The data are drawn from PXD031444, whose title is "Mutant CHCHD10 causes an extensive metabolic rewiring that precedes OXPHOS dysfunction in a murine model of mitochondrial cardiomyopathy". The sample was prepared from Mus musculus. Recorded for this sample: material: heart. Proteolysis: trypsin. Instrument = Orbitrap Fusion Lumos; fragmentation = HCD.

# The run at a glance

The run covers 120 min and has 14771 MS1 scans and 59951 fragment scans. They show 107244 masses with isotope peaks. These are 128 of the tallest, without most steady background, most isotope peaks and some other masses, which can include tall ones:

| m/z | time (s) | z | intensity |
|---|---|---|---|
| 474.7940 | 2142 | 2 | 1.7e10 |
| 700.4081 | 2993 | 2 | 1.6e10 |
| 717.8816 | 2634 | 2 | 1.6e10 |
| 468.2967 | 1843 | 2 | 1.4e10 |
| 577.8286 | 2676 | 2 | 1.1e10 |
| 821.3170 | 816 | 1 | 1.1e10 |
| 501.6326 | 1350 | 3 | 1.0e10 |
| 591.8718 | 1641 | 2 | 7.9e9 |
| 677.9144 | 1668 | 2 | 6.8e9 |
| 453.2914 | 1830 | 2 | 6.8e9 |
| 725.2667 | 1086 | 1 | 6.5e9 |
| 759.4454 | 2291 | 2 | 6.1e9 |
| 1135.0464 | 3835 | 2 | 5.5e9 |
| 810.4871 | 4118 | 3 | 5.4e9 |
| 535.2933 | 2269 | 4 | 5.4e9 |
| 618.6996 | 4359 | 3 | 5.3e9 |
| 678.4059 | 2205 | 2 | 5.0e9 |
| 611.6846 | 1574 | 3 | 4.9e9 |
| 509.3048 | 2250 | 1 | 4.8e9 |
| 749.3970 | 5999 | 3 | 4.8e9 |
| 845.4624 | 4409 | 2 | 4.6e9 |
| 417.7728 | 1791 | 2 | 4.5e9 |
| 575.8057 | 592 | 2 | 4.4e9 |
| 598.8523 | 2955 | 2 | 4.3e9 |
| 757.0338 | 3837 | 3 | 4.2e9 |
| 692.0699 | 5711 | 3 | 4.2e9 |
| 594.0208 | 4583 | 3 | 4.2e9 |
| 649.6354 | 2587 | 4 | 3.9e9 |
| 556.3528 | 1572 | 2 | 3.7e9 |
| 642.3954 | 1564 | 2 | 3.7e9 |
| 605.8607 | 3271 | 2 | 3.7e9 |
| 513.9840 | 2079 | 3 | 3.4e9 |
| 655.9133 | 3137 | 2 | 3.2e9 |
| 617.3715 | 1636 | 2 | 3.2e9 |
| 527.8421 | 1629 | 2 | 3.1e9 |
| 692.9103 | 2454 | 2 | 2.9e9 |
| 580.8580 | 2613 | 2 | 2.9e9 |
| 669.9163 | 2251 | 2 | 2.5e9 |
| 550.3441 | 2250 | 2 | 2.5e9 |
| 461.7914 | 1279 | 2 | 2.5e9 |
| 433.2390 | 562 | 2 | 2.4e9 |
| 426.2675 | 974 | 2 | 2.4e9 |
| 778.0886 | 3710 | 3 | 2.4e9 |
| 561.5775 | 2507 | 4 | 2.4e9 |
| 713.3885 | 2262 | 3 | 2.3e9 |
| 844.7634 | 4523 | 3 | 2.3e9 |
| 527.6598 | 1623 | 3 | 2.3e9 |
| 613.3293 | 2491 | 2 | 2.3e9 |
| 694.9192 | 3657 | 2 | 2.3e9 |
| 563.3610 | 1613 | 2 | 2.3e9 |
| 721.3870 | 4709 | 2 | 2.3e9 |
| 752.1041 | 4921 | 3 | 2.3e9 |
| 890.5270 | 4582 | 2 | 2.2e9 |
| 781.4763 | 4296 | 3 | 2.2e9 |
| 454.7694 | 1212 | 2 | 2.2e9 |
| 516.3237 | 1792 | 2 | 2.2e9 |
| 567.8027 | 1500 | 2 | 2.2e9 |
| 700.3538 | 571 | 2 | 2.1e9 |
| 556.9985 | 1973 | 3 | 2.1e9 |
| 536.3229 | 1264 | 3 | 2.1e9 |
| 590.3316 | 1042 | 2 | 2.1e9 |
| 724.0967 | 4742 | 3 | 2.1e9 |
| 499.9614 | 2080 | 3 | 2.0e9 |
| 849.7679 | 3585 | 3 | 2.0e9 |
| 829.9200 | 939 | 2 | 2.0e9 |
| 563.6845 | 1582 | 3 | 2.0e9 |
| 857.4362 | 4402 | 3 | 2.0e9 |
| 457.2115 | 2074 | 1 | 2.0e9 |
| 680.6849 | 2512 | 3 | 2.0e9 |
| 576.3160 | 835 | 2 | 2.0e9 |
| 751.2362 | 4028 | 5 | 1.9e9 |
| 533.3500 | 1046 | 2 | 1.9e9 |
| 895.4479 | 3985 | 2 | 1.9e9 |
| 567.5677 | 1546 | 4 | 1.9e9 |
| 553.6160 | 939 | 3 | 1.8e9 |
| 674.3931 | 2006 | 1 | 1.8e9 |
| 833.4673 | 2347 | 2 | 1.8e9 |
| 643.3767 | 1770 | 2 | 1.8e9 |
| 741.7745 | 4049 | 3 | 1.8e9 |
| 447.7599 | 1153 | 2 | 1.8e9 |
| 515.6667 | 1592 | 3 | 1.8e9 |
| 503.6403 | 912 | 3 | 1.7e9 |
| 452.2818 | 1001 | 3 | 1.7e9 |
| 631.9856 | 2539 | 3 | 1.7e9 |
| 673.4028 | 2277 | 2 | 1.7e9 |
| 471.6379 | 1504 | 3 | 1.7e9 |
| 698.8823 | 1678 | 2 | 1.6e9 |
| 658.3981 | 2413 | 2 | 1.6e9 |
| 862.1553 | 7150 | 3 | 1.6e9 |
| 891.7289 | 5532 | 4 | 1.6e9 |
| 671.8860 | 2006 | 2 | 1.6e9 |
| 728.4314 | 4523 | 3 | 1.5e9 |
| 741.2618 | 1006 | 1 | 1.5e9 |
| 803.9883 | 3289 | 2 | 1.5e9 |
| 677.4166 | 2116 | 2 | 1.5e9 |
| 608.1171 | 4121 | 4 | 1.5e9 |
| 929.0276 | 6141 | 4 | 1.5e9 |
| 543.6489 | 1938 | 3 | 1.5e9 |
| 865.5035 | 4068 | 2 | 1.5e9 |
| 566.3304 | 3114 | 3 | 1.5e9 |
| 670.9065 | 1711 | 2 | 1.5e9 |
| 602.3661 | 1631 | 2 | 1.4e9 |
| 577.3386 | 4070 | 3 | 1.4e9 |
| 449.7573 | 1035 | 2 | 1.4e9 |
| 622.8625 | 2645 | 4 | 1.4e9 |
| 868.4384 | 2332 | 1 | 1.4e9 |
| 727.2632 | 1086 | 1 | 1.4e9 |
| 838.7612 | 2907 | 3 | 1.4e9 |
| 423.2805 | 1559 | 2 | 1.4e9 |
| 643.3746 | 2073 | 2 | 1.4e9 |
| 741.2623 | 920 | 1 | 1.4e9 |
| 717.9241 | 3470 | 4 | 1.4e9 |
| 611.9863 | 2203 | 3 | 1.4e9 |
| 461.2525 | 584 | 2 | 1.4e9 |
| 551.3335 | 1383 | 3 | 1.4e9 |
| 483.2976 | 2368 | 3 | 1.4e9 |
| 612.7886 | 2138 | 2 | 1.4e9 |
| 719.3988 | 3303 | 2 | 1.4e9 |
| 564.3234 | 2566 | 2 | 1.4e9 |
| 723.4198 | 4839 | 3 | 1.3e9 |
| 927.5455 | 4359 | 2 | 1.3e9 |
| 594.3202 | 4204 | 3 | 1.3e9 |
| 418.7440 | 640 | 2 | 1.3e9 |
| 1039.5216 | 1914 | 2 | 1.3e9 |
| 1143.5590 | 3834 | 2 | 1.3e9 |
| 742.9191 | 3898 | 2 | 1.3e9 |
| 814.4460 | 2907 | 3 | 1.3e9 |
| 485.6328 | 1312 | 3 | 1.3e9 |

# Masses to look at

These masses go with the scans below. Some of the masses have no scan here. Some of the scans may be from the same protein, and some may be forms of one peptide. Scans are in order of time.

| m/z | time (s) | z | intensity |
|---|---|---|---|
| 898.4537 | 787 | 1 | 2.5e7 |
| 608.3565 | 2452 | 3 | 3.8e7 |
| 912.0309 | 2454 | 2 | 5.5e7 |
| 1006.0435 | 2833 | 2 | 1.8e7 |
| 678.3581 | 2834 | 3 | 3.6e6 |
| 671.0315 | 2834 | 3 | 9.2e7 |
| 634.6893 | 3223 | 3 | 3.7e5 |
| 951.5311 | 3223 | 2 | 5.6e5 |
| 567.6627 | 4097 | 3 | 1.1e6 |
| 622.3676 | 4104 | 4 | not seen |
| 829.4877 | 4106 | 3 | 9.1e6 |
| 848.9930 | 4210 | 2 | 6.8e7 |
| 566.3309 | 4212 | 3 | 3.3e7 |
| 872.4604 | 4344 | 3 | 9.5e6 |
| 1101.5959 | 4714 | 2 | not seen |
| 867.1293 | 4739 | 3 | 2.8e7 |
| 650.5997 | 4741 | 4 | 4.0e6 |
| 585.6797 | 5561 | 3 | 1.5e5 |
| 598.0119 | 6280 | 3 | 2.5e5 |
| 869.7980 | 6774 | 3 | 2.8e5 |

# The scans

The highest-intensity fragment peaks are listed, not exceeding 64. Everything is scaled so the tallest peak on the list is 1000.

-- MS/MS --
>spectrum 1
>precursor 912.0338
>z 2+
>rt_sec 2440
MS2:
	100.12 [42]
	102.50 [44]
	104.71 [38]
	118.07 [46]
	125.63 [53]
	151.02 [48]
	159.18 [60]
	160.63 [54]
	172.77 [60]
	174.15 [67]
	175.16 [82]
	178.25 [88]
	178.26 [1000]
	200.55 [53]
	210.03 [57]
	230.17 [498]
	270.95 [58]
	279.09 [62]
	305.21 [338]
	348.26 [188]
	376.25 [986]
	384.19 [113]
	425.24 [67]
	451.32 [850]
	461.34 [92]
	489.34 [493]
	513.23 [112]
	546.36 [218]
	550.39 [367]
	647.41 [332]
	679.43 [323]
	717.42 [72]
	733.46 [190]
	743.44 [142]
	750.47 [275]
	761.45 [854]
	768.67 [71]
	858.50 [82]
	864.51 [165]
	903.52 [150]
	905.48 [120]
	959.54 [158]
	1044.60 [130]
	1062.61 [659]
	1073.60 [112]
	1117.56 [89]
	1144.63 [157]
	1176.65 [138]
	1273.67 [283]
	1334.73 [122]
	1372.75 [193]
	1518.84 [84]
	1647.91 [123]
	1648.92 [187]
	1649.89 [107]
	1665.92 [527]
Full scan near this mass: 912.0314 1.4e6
Sequence: [+304.2071]-ALGTNPTNAEVK[+304.2071]
ID confidence: confident
From: Myosin light chain 1/3, skeletal muscle isoform (Myl1, P05977)
Annotation: 376.25 is b1 | 761.45 is b5 | 451.32 is y1 | 1062.61 is y7 | 489.34 is b2 | 550.39 is y2 | 305.21 is tag ion | 647.41 is b4 | 679.43 is y3 | 1273.67 is b10 | 750.47 is y4 | 546.36 is b3 | 1372.75 is b11 | 733.46 is a5 | 348.26 is a1 | 864.51 is y5 | 959.54 is b7 | 1144.63 is b9 | 903.52 is parent-NH3^2 | 743.44 is b5-H2O | 1176.65 is y8 | 1044.60 is y7-H2O | 1334.73 is y10 | 384.19 is int PTNA | 1073.60 is b8 | 513.23 is int PTNAE | 461.34 is a2 | 858.50 is b6

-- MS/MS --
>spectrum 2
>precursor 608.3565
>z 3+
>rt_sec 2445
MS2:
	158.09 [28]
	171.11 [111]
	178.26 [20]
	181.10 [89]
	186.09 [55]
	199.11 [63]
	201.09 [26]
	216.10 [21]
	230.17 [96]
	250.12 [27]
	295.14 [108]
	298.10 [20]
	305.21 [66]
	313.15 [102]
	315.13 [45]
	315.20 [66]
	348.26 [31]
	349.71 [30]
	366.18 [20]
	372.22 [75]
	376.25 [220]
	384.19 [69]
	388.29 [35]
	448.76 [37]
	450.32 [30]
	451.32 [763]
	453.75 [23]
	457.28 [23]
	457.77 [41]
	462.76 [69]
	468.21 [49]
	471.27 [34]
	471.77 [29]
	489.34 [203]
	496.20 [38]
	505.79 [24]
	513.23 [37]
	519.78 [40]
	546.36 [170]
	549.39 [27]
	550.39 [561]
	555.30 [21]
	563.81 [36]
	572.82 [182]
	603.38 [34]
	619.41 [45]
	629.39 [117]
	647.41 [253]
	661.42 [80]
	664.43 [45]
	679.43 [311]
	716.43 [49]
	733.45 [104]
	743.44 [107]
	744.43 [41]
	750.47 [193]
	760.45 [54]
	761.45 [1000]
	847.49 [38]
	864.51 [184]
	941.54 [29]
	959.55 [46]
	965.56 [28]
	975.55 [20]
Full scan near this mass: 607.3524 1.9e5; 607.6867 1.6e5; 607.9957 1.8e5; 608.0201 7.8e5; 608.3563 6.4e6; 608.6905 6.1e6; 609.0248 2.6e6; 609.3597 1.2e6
The same neutral mass as scan 1, at another charge and at about the same time. The peaks in common include that scan's b4, b5, b7, y1, y2, y3, y4 and y5.
Sequence: [+304.2071]-ALGTNPTNAEVK[+304.2071]
ID confidence: confident
From: Myosin light chain 1/3, skeletal muscle isoform (Myl1, P05977)
Annotation: 761.45 is b5 | 451.32 is y1 | 550.39 is y2 | 679.43 is y3 | 647.41 is b4 | 376.25 is b1 | 489.34 is b2 | 750.47 is y4 | 864.51 is y5 | 546.36 is b3 | 629.39 is b4-H2O | 171.11 is int LG | 295.14 is int TNP-H2O | 743.44 is b5-H2O | 733.45 is a5 | 313.15 is int TNP | 181.10 is int PT-H2O | 661.42 is y3-H2O | 384.19 is int PTNA | 305.21 is tag ion | 199.11 is int PT | 186.09 is int NA | 959.55 is b7 | 619.41 is a4 | 315.13 is int NAE | 847.49 is y5-NH3 | 513.23 is int PTNAE | 348.26 is a1 | 941.54 is b7-H2O | 158.09 is int NA-CO | 965.56 is y6 | 201.09 is int AE | 216.10 is int TN

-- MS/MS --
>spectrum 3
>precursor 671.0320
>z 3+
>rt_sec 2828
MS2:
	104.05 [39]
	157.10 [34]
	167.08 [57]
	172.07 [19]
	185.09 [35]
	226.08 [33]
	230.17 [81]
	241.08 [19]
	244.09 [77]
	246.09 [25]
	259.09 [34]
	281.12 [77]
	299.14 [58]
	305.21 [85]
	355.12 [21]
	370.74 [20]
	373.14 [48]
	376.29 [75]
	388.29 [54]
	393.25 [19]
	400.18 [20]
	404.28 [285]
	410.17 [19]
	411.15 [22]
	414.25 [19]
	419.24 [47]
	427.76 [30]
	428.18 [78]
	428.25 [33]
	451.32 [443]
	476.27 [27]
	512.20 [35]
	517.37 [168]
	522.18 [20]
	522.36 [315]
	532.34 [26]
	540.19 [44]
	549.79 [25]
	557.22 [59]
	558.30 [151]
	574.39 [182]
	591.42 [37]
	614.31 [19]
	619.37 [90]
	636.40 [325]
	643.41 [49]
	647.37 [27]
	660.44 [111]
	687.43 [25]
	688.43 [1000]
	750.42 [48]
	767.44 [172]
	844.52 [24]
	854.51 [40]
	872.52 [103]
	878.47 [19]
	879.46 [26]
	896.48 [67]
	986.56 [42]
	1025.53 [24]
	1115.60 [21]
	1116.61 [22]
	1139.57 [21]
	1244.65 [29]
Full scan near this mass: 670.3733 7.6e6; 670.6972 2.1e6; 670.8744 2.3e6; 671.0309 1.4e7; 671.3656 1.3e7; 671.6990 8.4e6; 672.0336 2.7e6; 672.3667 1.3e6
Sequence: [+304.2071]-VLGNPSNEEMNAK[+304.2071]
ID confidence: confident
From: Myosin light chain 1/3, skeletal muscle isoform (Myl1, P05977)
Annotation: 688.43 is b4 | 451.32 is y1 | 636.40 is y3 | 522.36 is y2 | 404.28 is b1 | 574.39 is b3 | 767.44 is y4 | 517.37 is b2 | 660.44 is a4 | 872.52 is b6 | 619.37 is y3-NH3 | 305.21 is tag ion | 428.18 is int PSNE | 281.12 is int NPS-H2O | 244.09 is int NE | 376.29 is a1 | 896.48 is y5 | 557.22 is int PSNEE | 299.14 is int NPS | 167.08 is int PS-H2O | 373.14 is int NEE | 750.42 is y4-NH3 | 986.56 is b7 | 854.51 is b6-H2O | 104.05 is imm. M | 185.09 is int PS | 157.10 is int PS-CO | 259.09 is int EE | 226.08 is int NE-H2O | 1244.65 is b9 | 879.46 is y5-NH3 | 246.09 is int MN | 844.52 is a6 | 1025.53 is y6 | 1116.61 is b8+i | 1115.60 is b8 | 355.12 is int NEE-H2O | 1139.57 is y7 | 172.07 is int GN | 241.08 is int EE-H2O | 878.47 is y5-H2O

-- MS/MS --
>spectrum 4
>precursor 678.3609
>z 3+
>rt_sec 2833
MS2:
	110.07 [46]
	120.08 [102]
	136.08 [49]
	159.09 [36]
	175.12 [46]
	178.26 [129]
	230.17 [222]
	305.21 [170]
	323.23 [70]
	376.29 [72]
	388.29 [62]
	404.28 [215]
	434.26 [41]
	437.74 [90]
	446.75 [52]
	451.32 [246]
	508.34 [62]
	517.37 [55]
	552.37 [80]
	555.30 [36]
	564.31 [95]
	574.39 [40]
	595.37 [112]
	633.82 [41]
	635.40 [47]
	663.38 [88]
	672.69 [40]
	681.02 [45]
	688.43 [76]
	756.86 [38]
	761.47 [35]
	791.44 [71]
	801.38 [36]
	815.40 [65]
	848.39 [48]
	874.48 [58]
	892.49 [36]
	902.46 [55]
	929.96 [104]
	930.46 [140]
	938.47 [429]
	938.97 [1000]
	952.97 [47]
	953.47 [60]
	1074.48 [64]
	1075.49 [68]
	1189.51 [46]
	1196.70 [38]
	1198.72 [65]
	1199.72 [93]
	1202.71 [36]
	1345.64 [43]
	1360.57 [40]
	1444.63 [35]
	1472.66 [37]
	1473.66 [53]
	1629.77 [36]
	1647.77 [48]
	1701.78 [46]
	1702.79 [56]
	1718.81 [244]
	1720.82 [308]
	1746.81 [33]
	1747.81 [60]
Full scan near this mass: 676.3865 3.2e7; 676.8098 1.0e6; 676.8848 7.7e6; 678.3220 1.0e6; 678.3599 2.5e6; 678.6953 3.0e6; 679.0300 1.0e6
Sequence: [+304.2071]-VLGNPSNEEMNAK[+304.2071], carrying a sodium ion in place of a proton (+21.982 Da) at an undetermined site
ID confidence: possible
From: Myosin light chain 1/3, skeletal muscle isoform (Myl1, P05977), if the peptide is right
Annotation: 451.32 is y1 | 404.28 is b1 | 305.21 is tag ion | 688.43 is b4 | 376.29 is a1 | 815.40 is y12^2 | 517.37 is b2 | 1345.64 is y9 | 574.39 is b3 | 672.69 is parent-NH3^3

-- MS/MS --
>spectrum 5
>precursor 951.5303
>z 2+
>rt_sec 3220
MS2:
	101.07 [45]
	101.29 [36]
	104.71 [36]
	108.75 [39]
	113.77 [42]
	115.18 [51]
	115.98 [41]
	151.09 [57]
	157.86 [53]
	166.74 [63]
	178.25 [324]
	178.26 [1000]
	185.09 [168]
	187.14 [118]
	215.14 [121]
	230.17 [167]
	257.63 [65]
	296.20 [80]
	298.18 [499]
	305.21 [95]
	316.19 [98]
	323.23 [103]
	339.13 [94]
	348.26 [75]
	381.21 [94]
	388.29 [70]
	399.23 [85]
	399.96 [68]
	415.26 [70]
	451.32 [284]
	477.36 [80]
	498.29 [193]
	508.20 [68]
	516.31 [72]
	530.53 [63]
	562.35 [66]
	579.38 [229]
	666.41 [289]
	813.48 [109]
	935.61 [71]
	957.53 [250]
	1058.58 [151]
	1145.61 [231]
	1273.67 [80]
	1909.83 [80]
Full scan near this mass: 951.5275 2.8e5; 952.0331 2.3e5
Sequence: TTLVTIQSTGSFSQK[+304.2071]
ID confidence: confident
From: Murinoglobulin-1 (Mug1, P28665)
Annotation: 298.18 is b3-H2O | 666.41 is y3 | 451.32 is y1 | 957.53 is y6 | 1145.61 is y8 | 579.38 is y2 | 498.29 is b5-H2O | 185.09 is b2-H2O | 1058.58 is y7 | 215.14 is int TL | 187.14 is int TL-CO | 813.48 is y4 | 316.19 is b3 | 305.21 is tag ion | 1273.67 is y9 | 516.31 is b5 | 415.26 is b4 | 562.35 is y2-NH3 | 101.07 is imm. Q

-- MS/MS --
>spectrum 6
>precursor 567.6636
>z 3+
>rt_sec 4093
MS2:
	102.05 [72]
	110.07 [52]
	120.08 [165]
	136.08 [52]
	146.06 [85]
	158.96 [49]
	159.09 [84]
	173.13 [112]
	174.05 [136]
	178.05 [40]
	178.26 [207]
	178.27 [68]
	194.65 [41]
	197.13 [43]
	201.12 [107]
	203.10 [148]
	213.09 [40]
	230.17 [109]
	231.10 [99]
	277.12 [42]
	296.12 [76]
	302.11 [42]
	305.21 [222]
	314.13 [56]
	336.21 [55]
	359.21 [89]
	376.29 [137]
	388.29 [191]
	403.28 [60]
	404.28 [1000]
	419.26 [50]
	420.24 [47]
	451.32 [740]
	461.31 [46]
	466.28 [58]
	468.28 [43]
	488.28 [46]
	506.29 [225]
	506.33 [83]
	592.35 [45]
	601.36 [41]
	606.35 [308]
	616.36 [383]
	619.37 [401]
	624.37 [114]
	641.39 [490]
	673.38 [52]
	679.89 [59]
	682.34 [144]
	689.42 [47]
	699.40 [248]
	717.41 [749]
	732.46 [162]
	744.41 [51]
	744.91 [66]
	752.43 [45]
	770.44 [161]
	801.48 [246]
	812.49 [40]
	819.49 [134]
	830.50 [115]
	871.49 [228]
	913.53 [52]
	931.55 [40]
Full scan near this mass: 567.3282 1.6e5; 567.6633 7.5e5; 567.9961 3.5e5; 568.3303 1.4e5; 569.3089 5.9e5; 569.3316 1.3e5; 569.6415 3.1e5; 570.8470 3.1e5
Sequence: [+304.2071]-VPDTITEW[+3.9949]K[+304.2071]
ID confidence: probable
From: Murinoglobulin-1 (Mug1, P28665) (or a close relative)
Annotation: 404.28 is b1 | 717.41 is b4 | 451.32 is y1 | 641.39 is y2 | 616.36 is b3 | 699.40 is b4-H2O | 871.49 is y4 | 305.21 is tag ion | 770.44 is y3 | 203.10 is int TE-CO | 376.29 is a1 | 830.50 is b5 | 624.37 is y2-NH3 | 231.10 is int TE | 159.09 is imm. W | 296.12 is int PDT-H2O | 102.05 is imm. E | 314.13 is int PDT | 913.53 is b6-H2O | 689.42 is a4 | 752.43 is y3-H2O | 812.49 is b5-H2O | 931.55 is b6 | 213.09 is int PD

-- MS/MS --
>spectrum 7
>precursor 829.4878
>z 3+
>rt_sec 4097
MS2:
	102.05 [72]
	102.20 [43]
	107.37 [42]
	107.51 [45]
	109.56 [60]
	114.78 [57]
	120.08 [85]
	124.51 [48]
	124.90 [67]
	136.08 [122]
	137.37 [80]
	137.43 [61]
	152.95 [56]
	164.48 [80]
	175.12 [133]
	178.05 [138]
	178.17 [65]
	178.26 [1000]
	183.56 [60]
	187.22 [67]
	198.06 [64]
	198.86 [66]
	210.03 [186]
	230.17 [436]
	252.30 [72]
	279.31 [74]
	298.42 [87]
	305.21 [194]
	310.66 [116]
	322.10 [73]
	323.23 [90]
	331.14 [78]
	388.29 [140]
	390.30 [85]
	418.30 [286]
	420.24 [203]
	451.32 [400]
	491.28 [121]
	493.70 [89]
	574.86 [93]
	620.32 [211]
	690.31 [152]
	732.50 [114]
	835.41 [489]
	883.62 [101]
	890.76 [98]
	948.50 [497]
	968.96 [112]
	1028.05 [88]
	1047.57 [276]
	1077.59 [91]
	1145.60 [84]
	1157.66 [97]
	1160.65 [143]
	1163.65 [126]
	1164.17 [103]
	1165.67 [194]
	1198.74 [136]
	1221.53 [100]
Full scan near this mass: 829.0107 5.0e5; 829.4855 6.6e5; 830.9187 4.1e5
Sequence: [+304.2071]-DAESQLVLQEWK[+304.2071]K[+304.2071]
ID confidence: confident
From: 5'-nucleotidase domain-containing protein 3 (Nt5dc3, Q3UHB1)
Annotation: 948.50 is b6 | 835.41 is b5 | 451.32 is y1 | 1047.57 is b7 | 620.32 is b3 | 420.24 is b1 | 305.21 is tag ion | 1160.65 is b8 | 1198.74 is y4 | 491.28 is b2 | 883.62 is y2 | 102.05 is imm. E

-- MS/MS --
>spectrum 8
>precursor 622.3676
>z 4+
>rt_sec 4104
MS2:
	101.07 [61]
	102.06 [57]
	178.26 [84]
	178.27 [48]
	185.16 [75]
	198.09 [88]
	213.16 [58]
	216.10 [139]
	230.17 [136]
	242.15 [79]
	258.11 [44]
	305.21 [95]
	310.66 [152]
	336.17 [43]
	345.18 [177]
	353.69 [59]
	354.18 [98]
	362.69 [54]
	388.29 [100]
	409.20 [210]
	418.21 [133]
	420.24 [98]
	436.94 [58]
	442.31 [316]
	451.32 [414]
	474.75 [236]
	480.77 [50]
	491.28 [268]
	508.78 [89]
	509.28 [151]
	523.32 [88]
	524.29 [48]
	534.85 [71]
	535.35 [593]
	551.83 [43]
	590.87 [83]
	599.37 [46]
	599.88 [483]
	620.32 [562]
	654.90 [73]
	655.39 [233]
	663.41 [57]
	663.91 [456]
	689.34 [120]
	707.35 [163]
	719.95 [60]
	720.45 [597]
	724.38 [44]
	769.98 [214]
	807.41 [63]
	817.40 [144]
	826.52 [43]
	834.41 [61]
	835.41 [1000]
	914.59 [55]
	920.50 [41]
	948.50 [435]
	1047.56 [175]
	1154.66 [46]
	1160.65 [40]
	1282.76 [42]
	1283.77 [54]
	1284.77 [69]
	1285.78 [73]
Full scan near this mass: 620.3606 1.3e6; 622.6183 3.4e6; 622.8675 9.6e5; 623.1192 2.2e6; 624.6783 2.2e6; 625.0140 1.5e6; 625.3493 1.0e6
The same neutral mass as scan 7, at another charge and at about the same time. Recurring here: that scan's b1, b2, b3, b5, b6, b7, b8 and y1.
Sequence: [+304.2071]-DAESQLVLQEWK[+304.2071]K[+304.2071]
ID confidence: confident
From: 5'-nucleotidase domain-containing protein 3 (Nt5dc3, Q3UHB1)
Annotation: 835.41 is b5 | 720.45 is y6^2 | 535.35 is y3^2 | 620.32 is b3 | 599.88 is y4^2 | 663.91 is y5^2 | 948.50 is b6 | 451.32 is y1 | 442.31 is y2^2 | 491.28 is b2 | 655.39 is y5-NH3^2 | 769.98 is y7^2 | 1047.56 is b7 | 707.35 is b4 | 817.40 is b5-H2O | 216.10 is int SQ | 689.34 is b4-H2O | 420.24 is b1 | 305.21 is tag ion | 198.09 is int SQ-H2O | 590.87 is y4-H2O^2 | 242.15 is int QL | 185.16 is int LV-CO | 654.90 is y5-H2O^2 | 807.41 is a5 | 101.07 is imm. Q | 213.16 is int LV | 102.06 is imm. E | 258.11 is int QE | 826.52 is y8^2 | 920.50 is a6 | 1160.65 is b8

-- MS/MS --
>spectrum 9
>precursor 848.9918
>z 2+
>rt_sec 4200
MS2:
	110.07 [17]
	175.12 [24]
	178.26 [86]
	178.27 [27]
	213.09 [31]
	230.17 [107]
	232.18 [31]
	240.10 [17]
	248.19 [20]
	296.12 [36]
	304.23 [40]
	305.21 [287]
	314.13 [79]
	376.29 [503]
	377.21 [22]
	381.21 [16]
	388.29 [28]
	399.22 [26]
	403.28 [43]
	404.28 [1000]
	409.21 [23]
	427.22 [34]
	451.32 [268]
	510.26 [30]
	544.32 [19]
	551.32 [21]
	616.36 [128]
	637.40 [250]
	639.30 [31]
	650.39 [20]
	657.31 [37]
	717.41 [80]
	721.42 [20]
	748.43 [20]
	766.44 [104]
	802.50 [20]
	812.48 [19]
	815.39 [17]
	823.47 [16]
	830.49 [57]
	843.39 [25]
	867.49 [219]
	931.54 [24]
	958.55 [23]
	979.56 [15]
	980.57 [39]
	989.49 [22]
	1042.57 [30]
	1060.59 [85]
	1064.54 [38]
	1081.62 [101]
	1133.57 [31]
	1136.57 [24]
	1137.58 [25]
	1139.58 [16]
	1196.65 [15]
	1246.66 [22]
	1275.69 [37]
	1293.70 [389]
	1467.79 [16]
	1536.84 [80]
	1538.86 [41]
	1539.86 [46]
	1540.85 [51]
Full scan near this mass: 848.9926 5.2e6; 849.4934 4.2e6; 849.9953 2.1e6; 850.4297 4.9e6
Against scan 6, this peptide measures about 4.00 Da lighter. The peaks in common include that scan's b1, b3, b4, b5, b6 and y1. Shifted by that mass: that scan's y2 to 637.40, y3 to 766.44, y4 to 867.49.
Sequence: [+304.2071]-VPDTITEWK[+304.2071]
ID confidence: confident
From: Murinoglobulin-1 (Mug1, P28665) (or a close relative)
Annotation: 404.28 is b1 | 376.29 is a1 | 1293.70 is y8 | 305.21 is tag ion | 451.32 is y1 | 637.40 is y2 | 867.49 is y4 | 616.36 is b3 | 766.44 is y3 | 1081.62 is y6 | 1060.59 is b7 | 717.41 is b4 | 314.13 is int PDT | 830.49 is b5 | 980.57 is y5 | 657.31 is int PDTITE | 1275.69 is y8-H2O | 296.12 is int PDT-H2O | 427.22 is int PDTI | 213.09 is int PD | 1042.57 is b7-H2O | 931.54 is b6 | 1246.66 is b8 | 748.43 is y3-H2O | 802.50 is a5 | 812.48 is b5-H2O | 1196.65 is y7

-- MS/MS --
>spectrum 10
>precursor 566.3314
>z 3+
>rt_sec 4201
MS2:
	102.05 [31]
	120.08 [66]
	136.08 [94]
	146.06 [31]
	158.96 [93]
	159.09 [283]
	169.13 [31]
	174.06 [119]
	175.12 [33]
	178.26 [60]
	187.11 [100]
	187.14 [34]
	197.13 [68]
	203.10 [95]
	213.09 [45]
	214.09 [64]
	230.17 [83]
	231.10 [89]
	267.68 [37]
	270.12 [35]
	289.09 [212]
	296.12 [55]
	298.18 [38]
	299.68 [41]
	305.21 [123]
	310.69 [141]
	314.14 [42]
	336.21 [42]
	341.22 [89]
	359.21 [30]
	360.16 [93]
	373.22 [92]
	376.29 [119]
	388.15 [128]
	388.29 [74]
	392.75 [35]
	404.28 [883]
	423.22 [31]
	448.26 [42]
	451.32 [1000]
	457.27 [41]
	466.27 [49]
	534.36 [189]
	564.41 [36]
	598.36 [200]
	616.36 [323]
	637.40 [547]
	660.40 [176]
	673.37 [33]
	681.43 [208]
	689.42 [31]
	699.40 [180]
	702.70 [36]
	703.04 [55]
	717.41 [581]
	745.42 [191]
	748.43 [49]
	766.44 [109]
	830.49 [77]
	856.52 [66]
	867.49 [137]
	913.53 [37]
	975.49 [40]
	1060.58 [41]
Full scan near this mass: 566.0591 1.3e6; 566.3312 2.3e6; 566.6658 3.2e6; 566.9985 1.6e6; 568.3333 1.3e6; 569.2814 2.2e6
The same neutral mass as scan 9, at another charge and at about the same time. Recurring here: that scan's b3, b4, b5, b7, y1, y2, y3 and y4.
Sequence: [+304.2071]-VPDTITEWK[+304.2071]
ID confidence: confident
From: Murinoglobulin-1 (Mug1, P28665) (or a close relative)
Annotation: 451.32 is y1 | 404.28 is b1 | 717.41 is b4 | 637.40 is y2 | 616.36 is b3 | 159.09 is imm. W | 598.36 is b3-H2O | 699.40 is b4-H2O | 310.69 is y2-NH3^2 | 867.49 is y4 | 305.21 is tag ion | 376.29 is a1 | 766.44 is y3 | 203.10 is int TE-CO | 231.10 is int TE | 830.49 is b5 | 296.12 is int PDT-H2O | 748.43 is y3-H2O | 213.09 is int PD | 314.14 is int PDT | 1060.58 is b7 | 913.53 is b6-H2O | 102.05 is imm. E | 689.42 is a4

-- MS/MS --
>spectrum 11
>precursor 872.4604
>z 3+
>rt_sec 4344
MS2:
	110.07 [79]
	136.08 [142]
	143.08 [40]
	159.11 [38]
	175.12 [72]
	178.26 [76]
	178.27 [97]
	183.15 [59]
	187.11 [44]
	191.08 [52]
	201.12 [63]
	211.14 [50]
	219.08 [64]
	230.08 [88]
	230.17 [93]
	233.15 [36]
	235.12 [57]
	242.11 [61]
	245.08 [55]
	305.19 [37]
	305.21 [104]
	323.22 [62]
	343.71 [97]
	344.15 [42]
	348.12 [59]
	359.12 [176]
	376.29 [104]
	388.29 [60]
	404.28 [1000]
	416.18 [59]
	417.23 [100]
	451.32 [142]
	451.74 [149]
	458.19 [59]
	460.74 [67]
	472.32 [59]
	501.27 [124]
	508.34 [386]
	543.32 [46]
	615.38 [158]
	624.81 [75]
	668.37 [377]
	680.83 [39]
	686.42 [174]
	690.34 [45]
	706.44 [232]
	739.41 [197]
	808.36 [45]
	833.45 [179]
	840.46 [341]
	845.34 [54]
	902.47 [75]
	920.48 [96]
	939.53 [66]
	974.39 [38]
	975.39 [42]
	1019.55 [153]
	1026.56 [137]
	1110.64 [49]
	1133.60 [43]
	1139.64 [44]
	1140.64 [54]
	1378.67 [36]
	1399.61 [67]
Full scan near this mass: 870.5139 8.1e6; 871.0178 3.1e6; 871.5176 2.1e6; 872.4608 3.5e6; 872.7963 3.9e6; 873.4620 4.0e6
Sequence: [+304.2071]-VPNAM[+15.9949]SVNDEVLSVTAC[+57.0215]GK[+304.2071]
ID confidence: confident
From: Murinoglobulin-1 (Mug1, P28665)
Annotation: 404.28 is b1 | 508.34 is y2 | 668.37 is y3 | 840.46 is y5 | 739.41 is y4 | 833.45 is b5 | 359.12 is int NDE | 686.42 is b4 | 615.38 is b3 | 1019.55 is b7 | 451.32 is y1 | 1026.56 is y7 | 305.21 is tag ion | 376.29 is a1 | 920.48 is b6 | 230.08 is int ND | 902.47 is b6-H2O | 939.53 is y6 | 219.08 is int AM[+15.9949] | 201.12 is int LS | 458.19 is int VNDE | 416.18 is int SVND | 245.08 is int DE | 1140.64 is y8+i | 191.08 is int AM[+15.9949]-CO | 187.11 is int SV | 1139.64 is y8 | 1133.60 is b8 | 344.15 is int DEV | 159.11 is int SV-CO

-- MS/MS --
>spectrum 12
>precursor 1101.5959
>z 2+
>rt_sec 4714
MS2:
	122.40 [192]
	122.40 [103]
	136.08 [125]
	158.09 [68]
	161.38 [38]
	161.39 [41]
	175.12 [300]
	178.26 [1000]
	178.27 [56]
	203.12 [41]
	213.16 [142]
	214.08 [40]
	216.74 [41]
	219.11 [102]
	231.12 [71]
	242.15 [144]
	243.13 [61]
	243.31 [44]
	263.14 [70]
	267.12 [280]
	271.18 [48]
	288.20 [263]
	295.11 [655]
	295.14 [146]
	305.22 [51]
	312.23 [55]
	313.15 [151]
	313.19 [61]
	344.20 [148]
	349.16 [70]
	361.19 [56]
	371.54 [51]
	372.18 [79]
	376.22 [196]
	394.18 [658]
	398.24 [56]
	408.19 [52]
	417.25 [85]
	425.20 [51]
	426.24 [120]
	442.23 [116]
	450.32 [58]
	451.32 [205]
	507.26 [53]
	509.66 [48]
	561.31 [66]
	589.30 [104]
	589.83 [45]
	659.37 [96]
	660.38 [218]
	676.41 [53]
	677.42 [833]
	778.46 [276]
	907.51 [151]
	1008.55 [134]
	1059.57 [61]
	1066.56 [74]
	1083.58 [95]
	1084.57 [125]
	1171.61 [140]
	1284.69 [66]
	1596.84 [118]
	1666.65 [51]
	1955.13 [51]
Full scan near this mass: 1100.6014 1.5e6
Sequence: YMVLVPSQLYTETPEK[+304.2071]
ID confidence: probable
From: Murinoglobulin-1 (Mug1, P28665) (or a close relative)
Annotation: 677.42 is y3 | 394.18 is b3 | 295.11 is b2 | 267.12 is a2 | 778.46 is y4 | 451.32 is y1 | 313.15 is int PSQ | 907.51 is y5 | 344.20 is int MVL | 295.14 is int PSQ-H2O | 242.15 is int QL | 213.16 is int VL | 1171.61 is y7 | 1008.55 is y6 | 136.08 is imm. Y | 426.24 is int PSQL | 1596.84 is y11 | 589.30 is int PSQLY | 231.12 is int MV | 1284.69 is y8 | 312.23 is int VLV | 507.26 is b4 | 305.22 is tag ion | 203.12 is int MV-CO

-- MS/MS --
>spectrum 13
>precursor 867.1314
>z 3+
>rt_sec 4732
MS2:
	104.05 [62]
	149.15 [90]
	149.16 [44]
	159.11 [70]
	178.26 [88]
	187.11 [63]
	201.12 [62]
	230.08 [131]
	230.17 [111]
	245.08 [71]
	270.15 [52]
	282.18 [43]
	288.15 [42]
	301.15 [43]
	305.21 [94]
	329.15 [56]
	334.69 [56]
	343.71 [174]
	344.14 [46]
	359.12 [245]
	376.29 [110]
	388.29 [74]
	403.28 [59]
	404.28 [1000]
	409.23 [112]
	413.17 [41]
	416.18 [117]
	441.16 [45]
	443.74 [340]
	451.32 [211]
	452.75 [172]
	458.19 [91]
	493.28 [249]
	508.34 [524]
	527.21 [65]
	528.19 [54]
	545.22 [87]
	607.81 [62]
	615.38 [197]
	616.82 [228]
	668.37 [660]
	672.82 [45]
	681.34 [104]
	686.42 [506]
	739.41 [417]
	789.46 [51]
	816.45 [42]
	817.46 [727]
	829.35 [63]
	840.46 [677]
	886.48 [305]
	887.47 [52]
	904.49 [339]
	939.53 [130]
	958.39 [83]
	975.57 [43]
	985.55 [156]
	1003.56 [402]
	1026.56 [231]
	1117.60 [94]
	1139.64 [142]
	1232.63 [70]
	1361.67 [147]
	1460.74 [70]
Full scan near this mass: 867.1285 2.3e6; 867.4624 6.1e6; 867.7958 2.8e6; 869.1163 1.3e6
Relative to scan 11, the neutral mass is about 15.99 Da lighter. Shared peaks include scan 11's y1, y2, y3, y4, y5, y6, y7 and y8. Moved by the same mass: scan 11's b5 to 817.46, b6 to 904.49, b7 to 1003.56, b8 to 1117.60.
Sequence: [+304.2071]-VPNAMSVNDEVLSVTAC[+57.0215]GK[+304.2071]
ID confidence: confident
From: Murinoglobulin-1 (Mug1, P28665)
Annotation: 404.28 is b1 | 817.46 is b5 | 840.46 is y5 | 668.37 is y3 | 508.34 is y2 | 686.42 is b4 | 739.41 is y4 | 1003.56 is b7 | 904.49 is b6 | 886.48 is b6-H2O | 359.12 is int NDE | 1026.56 is y7 | 451.32 is y1 | 615.38 is b3 | 985.55 is b7-H2O | 1361.67 is b10 | 1139.64 is y8 | 230.08 is int ND | 939.53 is y6 | 416.18 is int SVND | 376.29 is a1 | 1117.60 is b8 | 305.21 is tag ion | 458.19 is int VNDE | 245.08 is int DE | 159.11 is int SV-CO | 1232.63 is b9 | 1460.74 is b11 | 187.11 is int SV | 104.05 is imm. M | 201.12 is int LS | 329.15 is int VND | 334.69 is y3^2 | 270.15 is int SVT-H2O | 887.47 is b6-NH3 | 789.46 is a5 | 344.14 is int DEV | 975.57 is a7 | 301.15 is int SVN | 288.15 is int SVT

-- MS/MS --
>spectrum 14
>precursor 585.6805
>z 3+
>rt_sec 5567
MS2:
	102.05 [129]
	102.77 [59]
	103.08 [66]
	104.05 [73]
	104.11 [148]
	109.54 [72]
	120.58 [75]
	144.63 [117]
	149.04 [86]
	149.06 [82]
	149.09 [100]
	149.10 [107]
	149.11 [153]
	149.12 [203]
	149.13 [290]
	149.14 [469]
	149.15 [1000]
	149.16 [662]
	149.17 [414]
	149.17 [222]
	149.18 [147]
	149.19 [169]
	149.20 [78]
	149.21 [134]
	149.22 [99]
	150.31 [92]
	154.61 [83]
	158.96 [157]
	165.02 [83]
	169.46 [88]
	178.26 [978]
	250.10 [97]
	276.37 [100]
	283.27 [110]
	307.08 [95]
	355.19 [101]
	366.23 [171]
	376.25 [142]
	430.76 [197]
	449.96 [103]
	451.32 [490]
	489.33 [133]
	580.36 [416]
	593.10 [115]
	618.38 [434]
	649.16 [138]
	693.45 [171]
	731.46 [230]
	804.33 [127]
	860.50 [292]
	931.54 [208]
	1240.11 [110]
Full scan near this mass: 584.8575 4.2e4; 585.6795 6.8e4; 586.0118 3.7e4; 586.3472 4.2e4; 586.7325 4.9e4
Sequence: [+304.2071]-ALELEAMLEK[+304.2071]
ID confidence: confident
From: Pericentrin (Pcnt, P48725)
Annotation: 451.32 is y1 | 618.38 is b3 | 580.36 is y2 | 860.50 is b5 | 731.46 is b4 | 931.54 is b6 | 693.45 is y3 | 376.25 is b1 | 489.33 is b2 | 102.05 is imm. E | 104.05 is imm. M

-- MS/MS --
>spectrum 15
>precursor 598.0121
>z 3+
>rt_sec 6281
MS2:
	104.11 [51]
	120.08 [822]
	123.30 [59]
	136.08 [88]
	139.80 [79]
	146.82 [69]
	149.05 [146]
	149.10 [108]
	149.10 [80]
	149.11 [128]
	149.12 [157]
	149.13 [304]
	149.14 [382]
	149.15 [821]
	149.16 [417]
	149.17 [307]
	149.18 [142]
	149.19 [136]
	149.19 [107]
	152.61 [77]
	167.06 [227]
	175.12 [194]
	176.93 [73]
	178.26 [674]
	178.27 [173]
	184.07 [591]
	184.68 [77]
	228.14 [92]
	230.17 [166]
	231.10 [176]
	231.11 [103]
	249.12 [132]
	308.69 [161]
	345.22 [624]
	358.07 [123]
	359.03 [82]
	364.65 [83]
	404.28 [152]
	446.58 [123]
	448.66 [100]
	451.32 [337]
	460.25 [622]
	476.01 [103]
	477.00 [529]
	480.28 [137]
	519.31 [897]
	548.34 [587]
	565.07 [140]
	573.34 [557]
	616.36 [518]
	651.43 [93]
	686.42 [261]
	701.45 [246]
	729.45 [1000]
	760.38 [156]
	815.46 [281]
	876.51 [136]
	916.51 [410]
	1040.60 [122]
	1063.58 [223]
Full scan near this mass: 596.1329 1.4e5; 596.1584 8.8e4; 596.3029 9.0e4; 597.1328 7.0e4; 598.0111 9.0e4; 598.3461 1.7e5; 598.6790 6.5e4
Sequence: [+304.2071]-VDPLFTELLN[+0.9840]GIR
ID confidence: confident
From: Stalled ribosome sensor GCN1 (Gcn1, E9PVA8)
Annotation: 729.45 is b4 | 519.31 is b2 | 120.08 is imm. F | 345.22 is y3 | 460.25 is y4 | 573.34 is y5 | 616.36 is b3 | 916.51 is y8 | 815.46 is y7 | 686.42 is y6 | 701.45 is a4 | 1063.58 is y9 | 175.12 is y1 | 231.10 is int TE | 404.28 is b1 | 876.51 is b5 | 249.12 is int FT | 231.11 is int FT-H2O

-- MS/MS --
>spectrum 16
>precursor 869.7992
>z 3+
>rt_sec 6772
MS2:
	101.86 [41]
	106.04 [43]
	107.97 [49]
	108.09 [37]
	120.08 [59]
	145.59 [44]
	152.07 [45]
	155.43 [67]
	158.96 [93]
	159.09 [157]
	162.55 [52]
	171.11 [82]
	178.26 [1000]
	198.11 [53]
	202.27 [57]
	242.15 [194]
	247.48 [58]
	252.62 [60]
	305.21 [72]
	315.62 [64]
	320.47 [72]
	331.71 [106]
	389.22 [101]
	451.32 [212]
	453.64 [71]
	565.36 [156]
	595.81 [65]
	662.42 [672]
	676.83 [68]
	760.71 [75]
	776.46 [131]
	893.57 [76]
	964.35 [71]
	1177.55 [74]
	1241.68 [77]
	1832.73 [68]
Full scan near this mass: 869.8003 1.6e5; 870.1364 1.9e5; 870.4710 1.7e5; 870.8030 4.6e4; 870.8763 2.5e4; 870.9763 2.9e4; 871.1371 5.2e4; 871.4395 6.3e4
Sequence: GLAFIQDPDGYWIEILNPNK[+304.2071]
ID confidence: probable
From: Lactoylglutathione lyase (Glo1, Q9CPU0)
Annotation: 662.42 is y3 | 451.32 is y1 | 242.15 is b3 | 159.09 is imm. W | 565.36 is y2 | 776.46 is y4 | 331.71 is y3^2 | 389.22 is b4 | 171.11 is b2 | 1177.55 is b11 | 305.21 is tag ion | 120.08 is imm. F

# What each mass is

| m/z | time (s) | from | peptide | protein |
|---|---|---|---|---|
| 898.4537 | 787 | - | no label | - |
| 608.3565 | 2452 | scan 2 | [+304.2071]-ALGTNPTNAEVK[+304.2071] | Myl1 |
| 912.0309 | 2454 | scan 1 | [+304.2071]-ALGTNPTNAEVK[+304.2071] | Myl1 |
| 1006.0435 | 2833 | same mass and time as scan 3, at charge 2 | [+304.2071]-VLGNPSNEEMNAK[+304.2071] | Myl1 |
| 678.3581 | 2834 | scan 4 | [+304.2071]-VLGNPSNEEMNAK[+304.2071] with a sodium ion in place of a proton (+21.982 Da) (unlocalised) (only a guess) | Myl1, if the peptide is right |
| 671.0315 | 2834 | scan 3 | [+304.2071]-VLGNPSNEEMNAK[+304.2071] | Myl1 |
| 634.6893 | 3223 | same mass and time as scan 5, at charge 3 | TTLVTIQSTGSFSQK[+304.2071] | Mug1 |
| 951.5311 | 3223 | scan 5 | TTLVTIQSTGSFSQK[+304.2071] | Mug1 |
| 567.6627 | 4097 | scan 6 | [+304.2071]-VPDTITEW[+3.9949]K[+304.2071] | Mug1 (or a close relative) |
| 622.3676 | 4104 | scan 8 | [+304.2071]-DAESQLVLQEWK[+304.2071]K[+304.2071] | Nt5dc3 |
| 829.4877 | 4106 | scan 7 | [+304.2071]-DAESQLVLQEWK[+304.2071]K[+304.2071] | Nt5dc3 |
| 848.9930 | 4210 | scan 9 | [+304.2071]-VPDTITEWK[+304.2071] | Mug1 (or a close relative) |
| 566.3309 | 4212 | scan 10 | [+304.2071]-VPDTITEWK[+304.2071] | Mug1 (or a close relative) |
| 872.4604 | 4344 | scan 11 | [+304.2071]-VPNAM[+15.9949]SVNDEVLSVTAC[+57.0215]GK[+304.2071] | Mug1 |
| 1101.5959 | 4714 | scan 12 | YMVLVPSQLYTETPEK[+304.2071] | Mug1 (or a close relative) |
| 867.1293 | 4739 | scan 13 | [+304.2071]-VPNAMSVNDEVLSVTAC[+57.0215]GK[+304.2071] | Mug1 |
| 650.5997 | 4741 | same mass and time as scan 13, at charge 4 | [+304.2071]-VPNAMSVNDEVLSVTAC[+57.0215]GK[+304.2071] | Mug1 |
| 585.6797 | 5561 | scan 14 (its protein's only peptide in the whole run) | [+304.2071]-ALELEAMLEK[+304.2071] | Pcnt (rests on one peptide) |
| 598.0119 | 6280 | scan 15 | [+304.2071]-VDPLFTELLN[+0.9840]GIR | Gcn1 |
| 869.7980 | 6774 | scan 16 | GLAFIQDPDGYWIEILNPNK[+304.2071] | Glo1 |

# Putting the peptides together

- Scans 1, 2 and 3: 2 peptides of Myosin light chain 1/3, skeletal muscle isoform (Myl1, P05977). These scans cover residues 75-86 and 88-100 of its 188 residues. Scan 4 may belong here too.
- Scans 5, 6, 9, 10, 11, 12 and 13: 4 peptides of Murinoglobulin-1 (Mug1, P28665). These scans cover residues 31-46, 235-253, 760-768 and 1277-1291 of its 1476 residues. 2 of the peptides could also come from a close relative.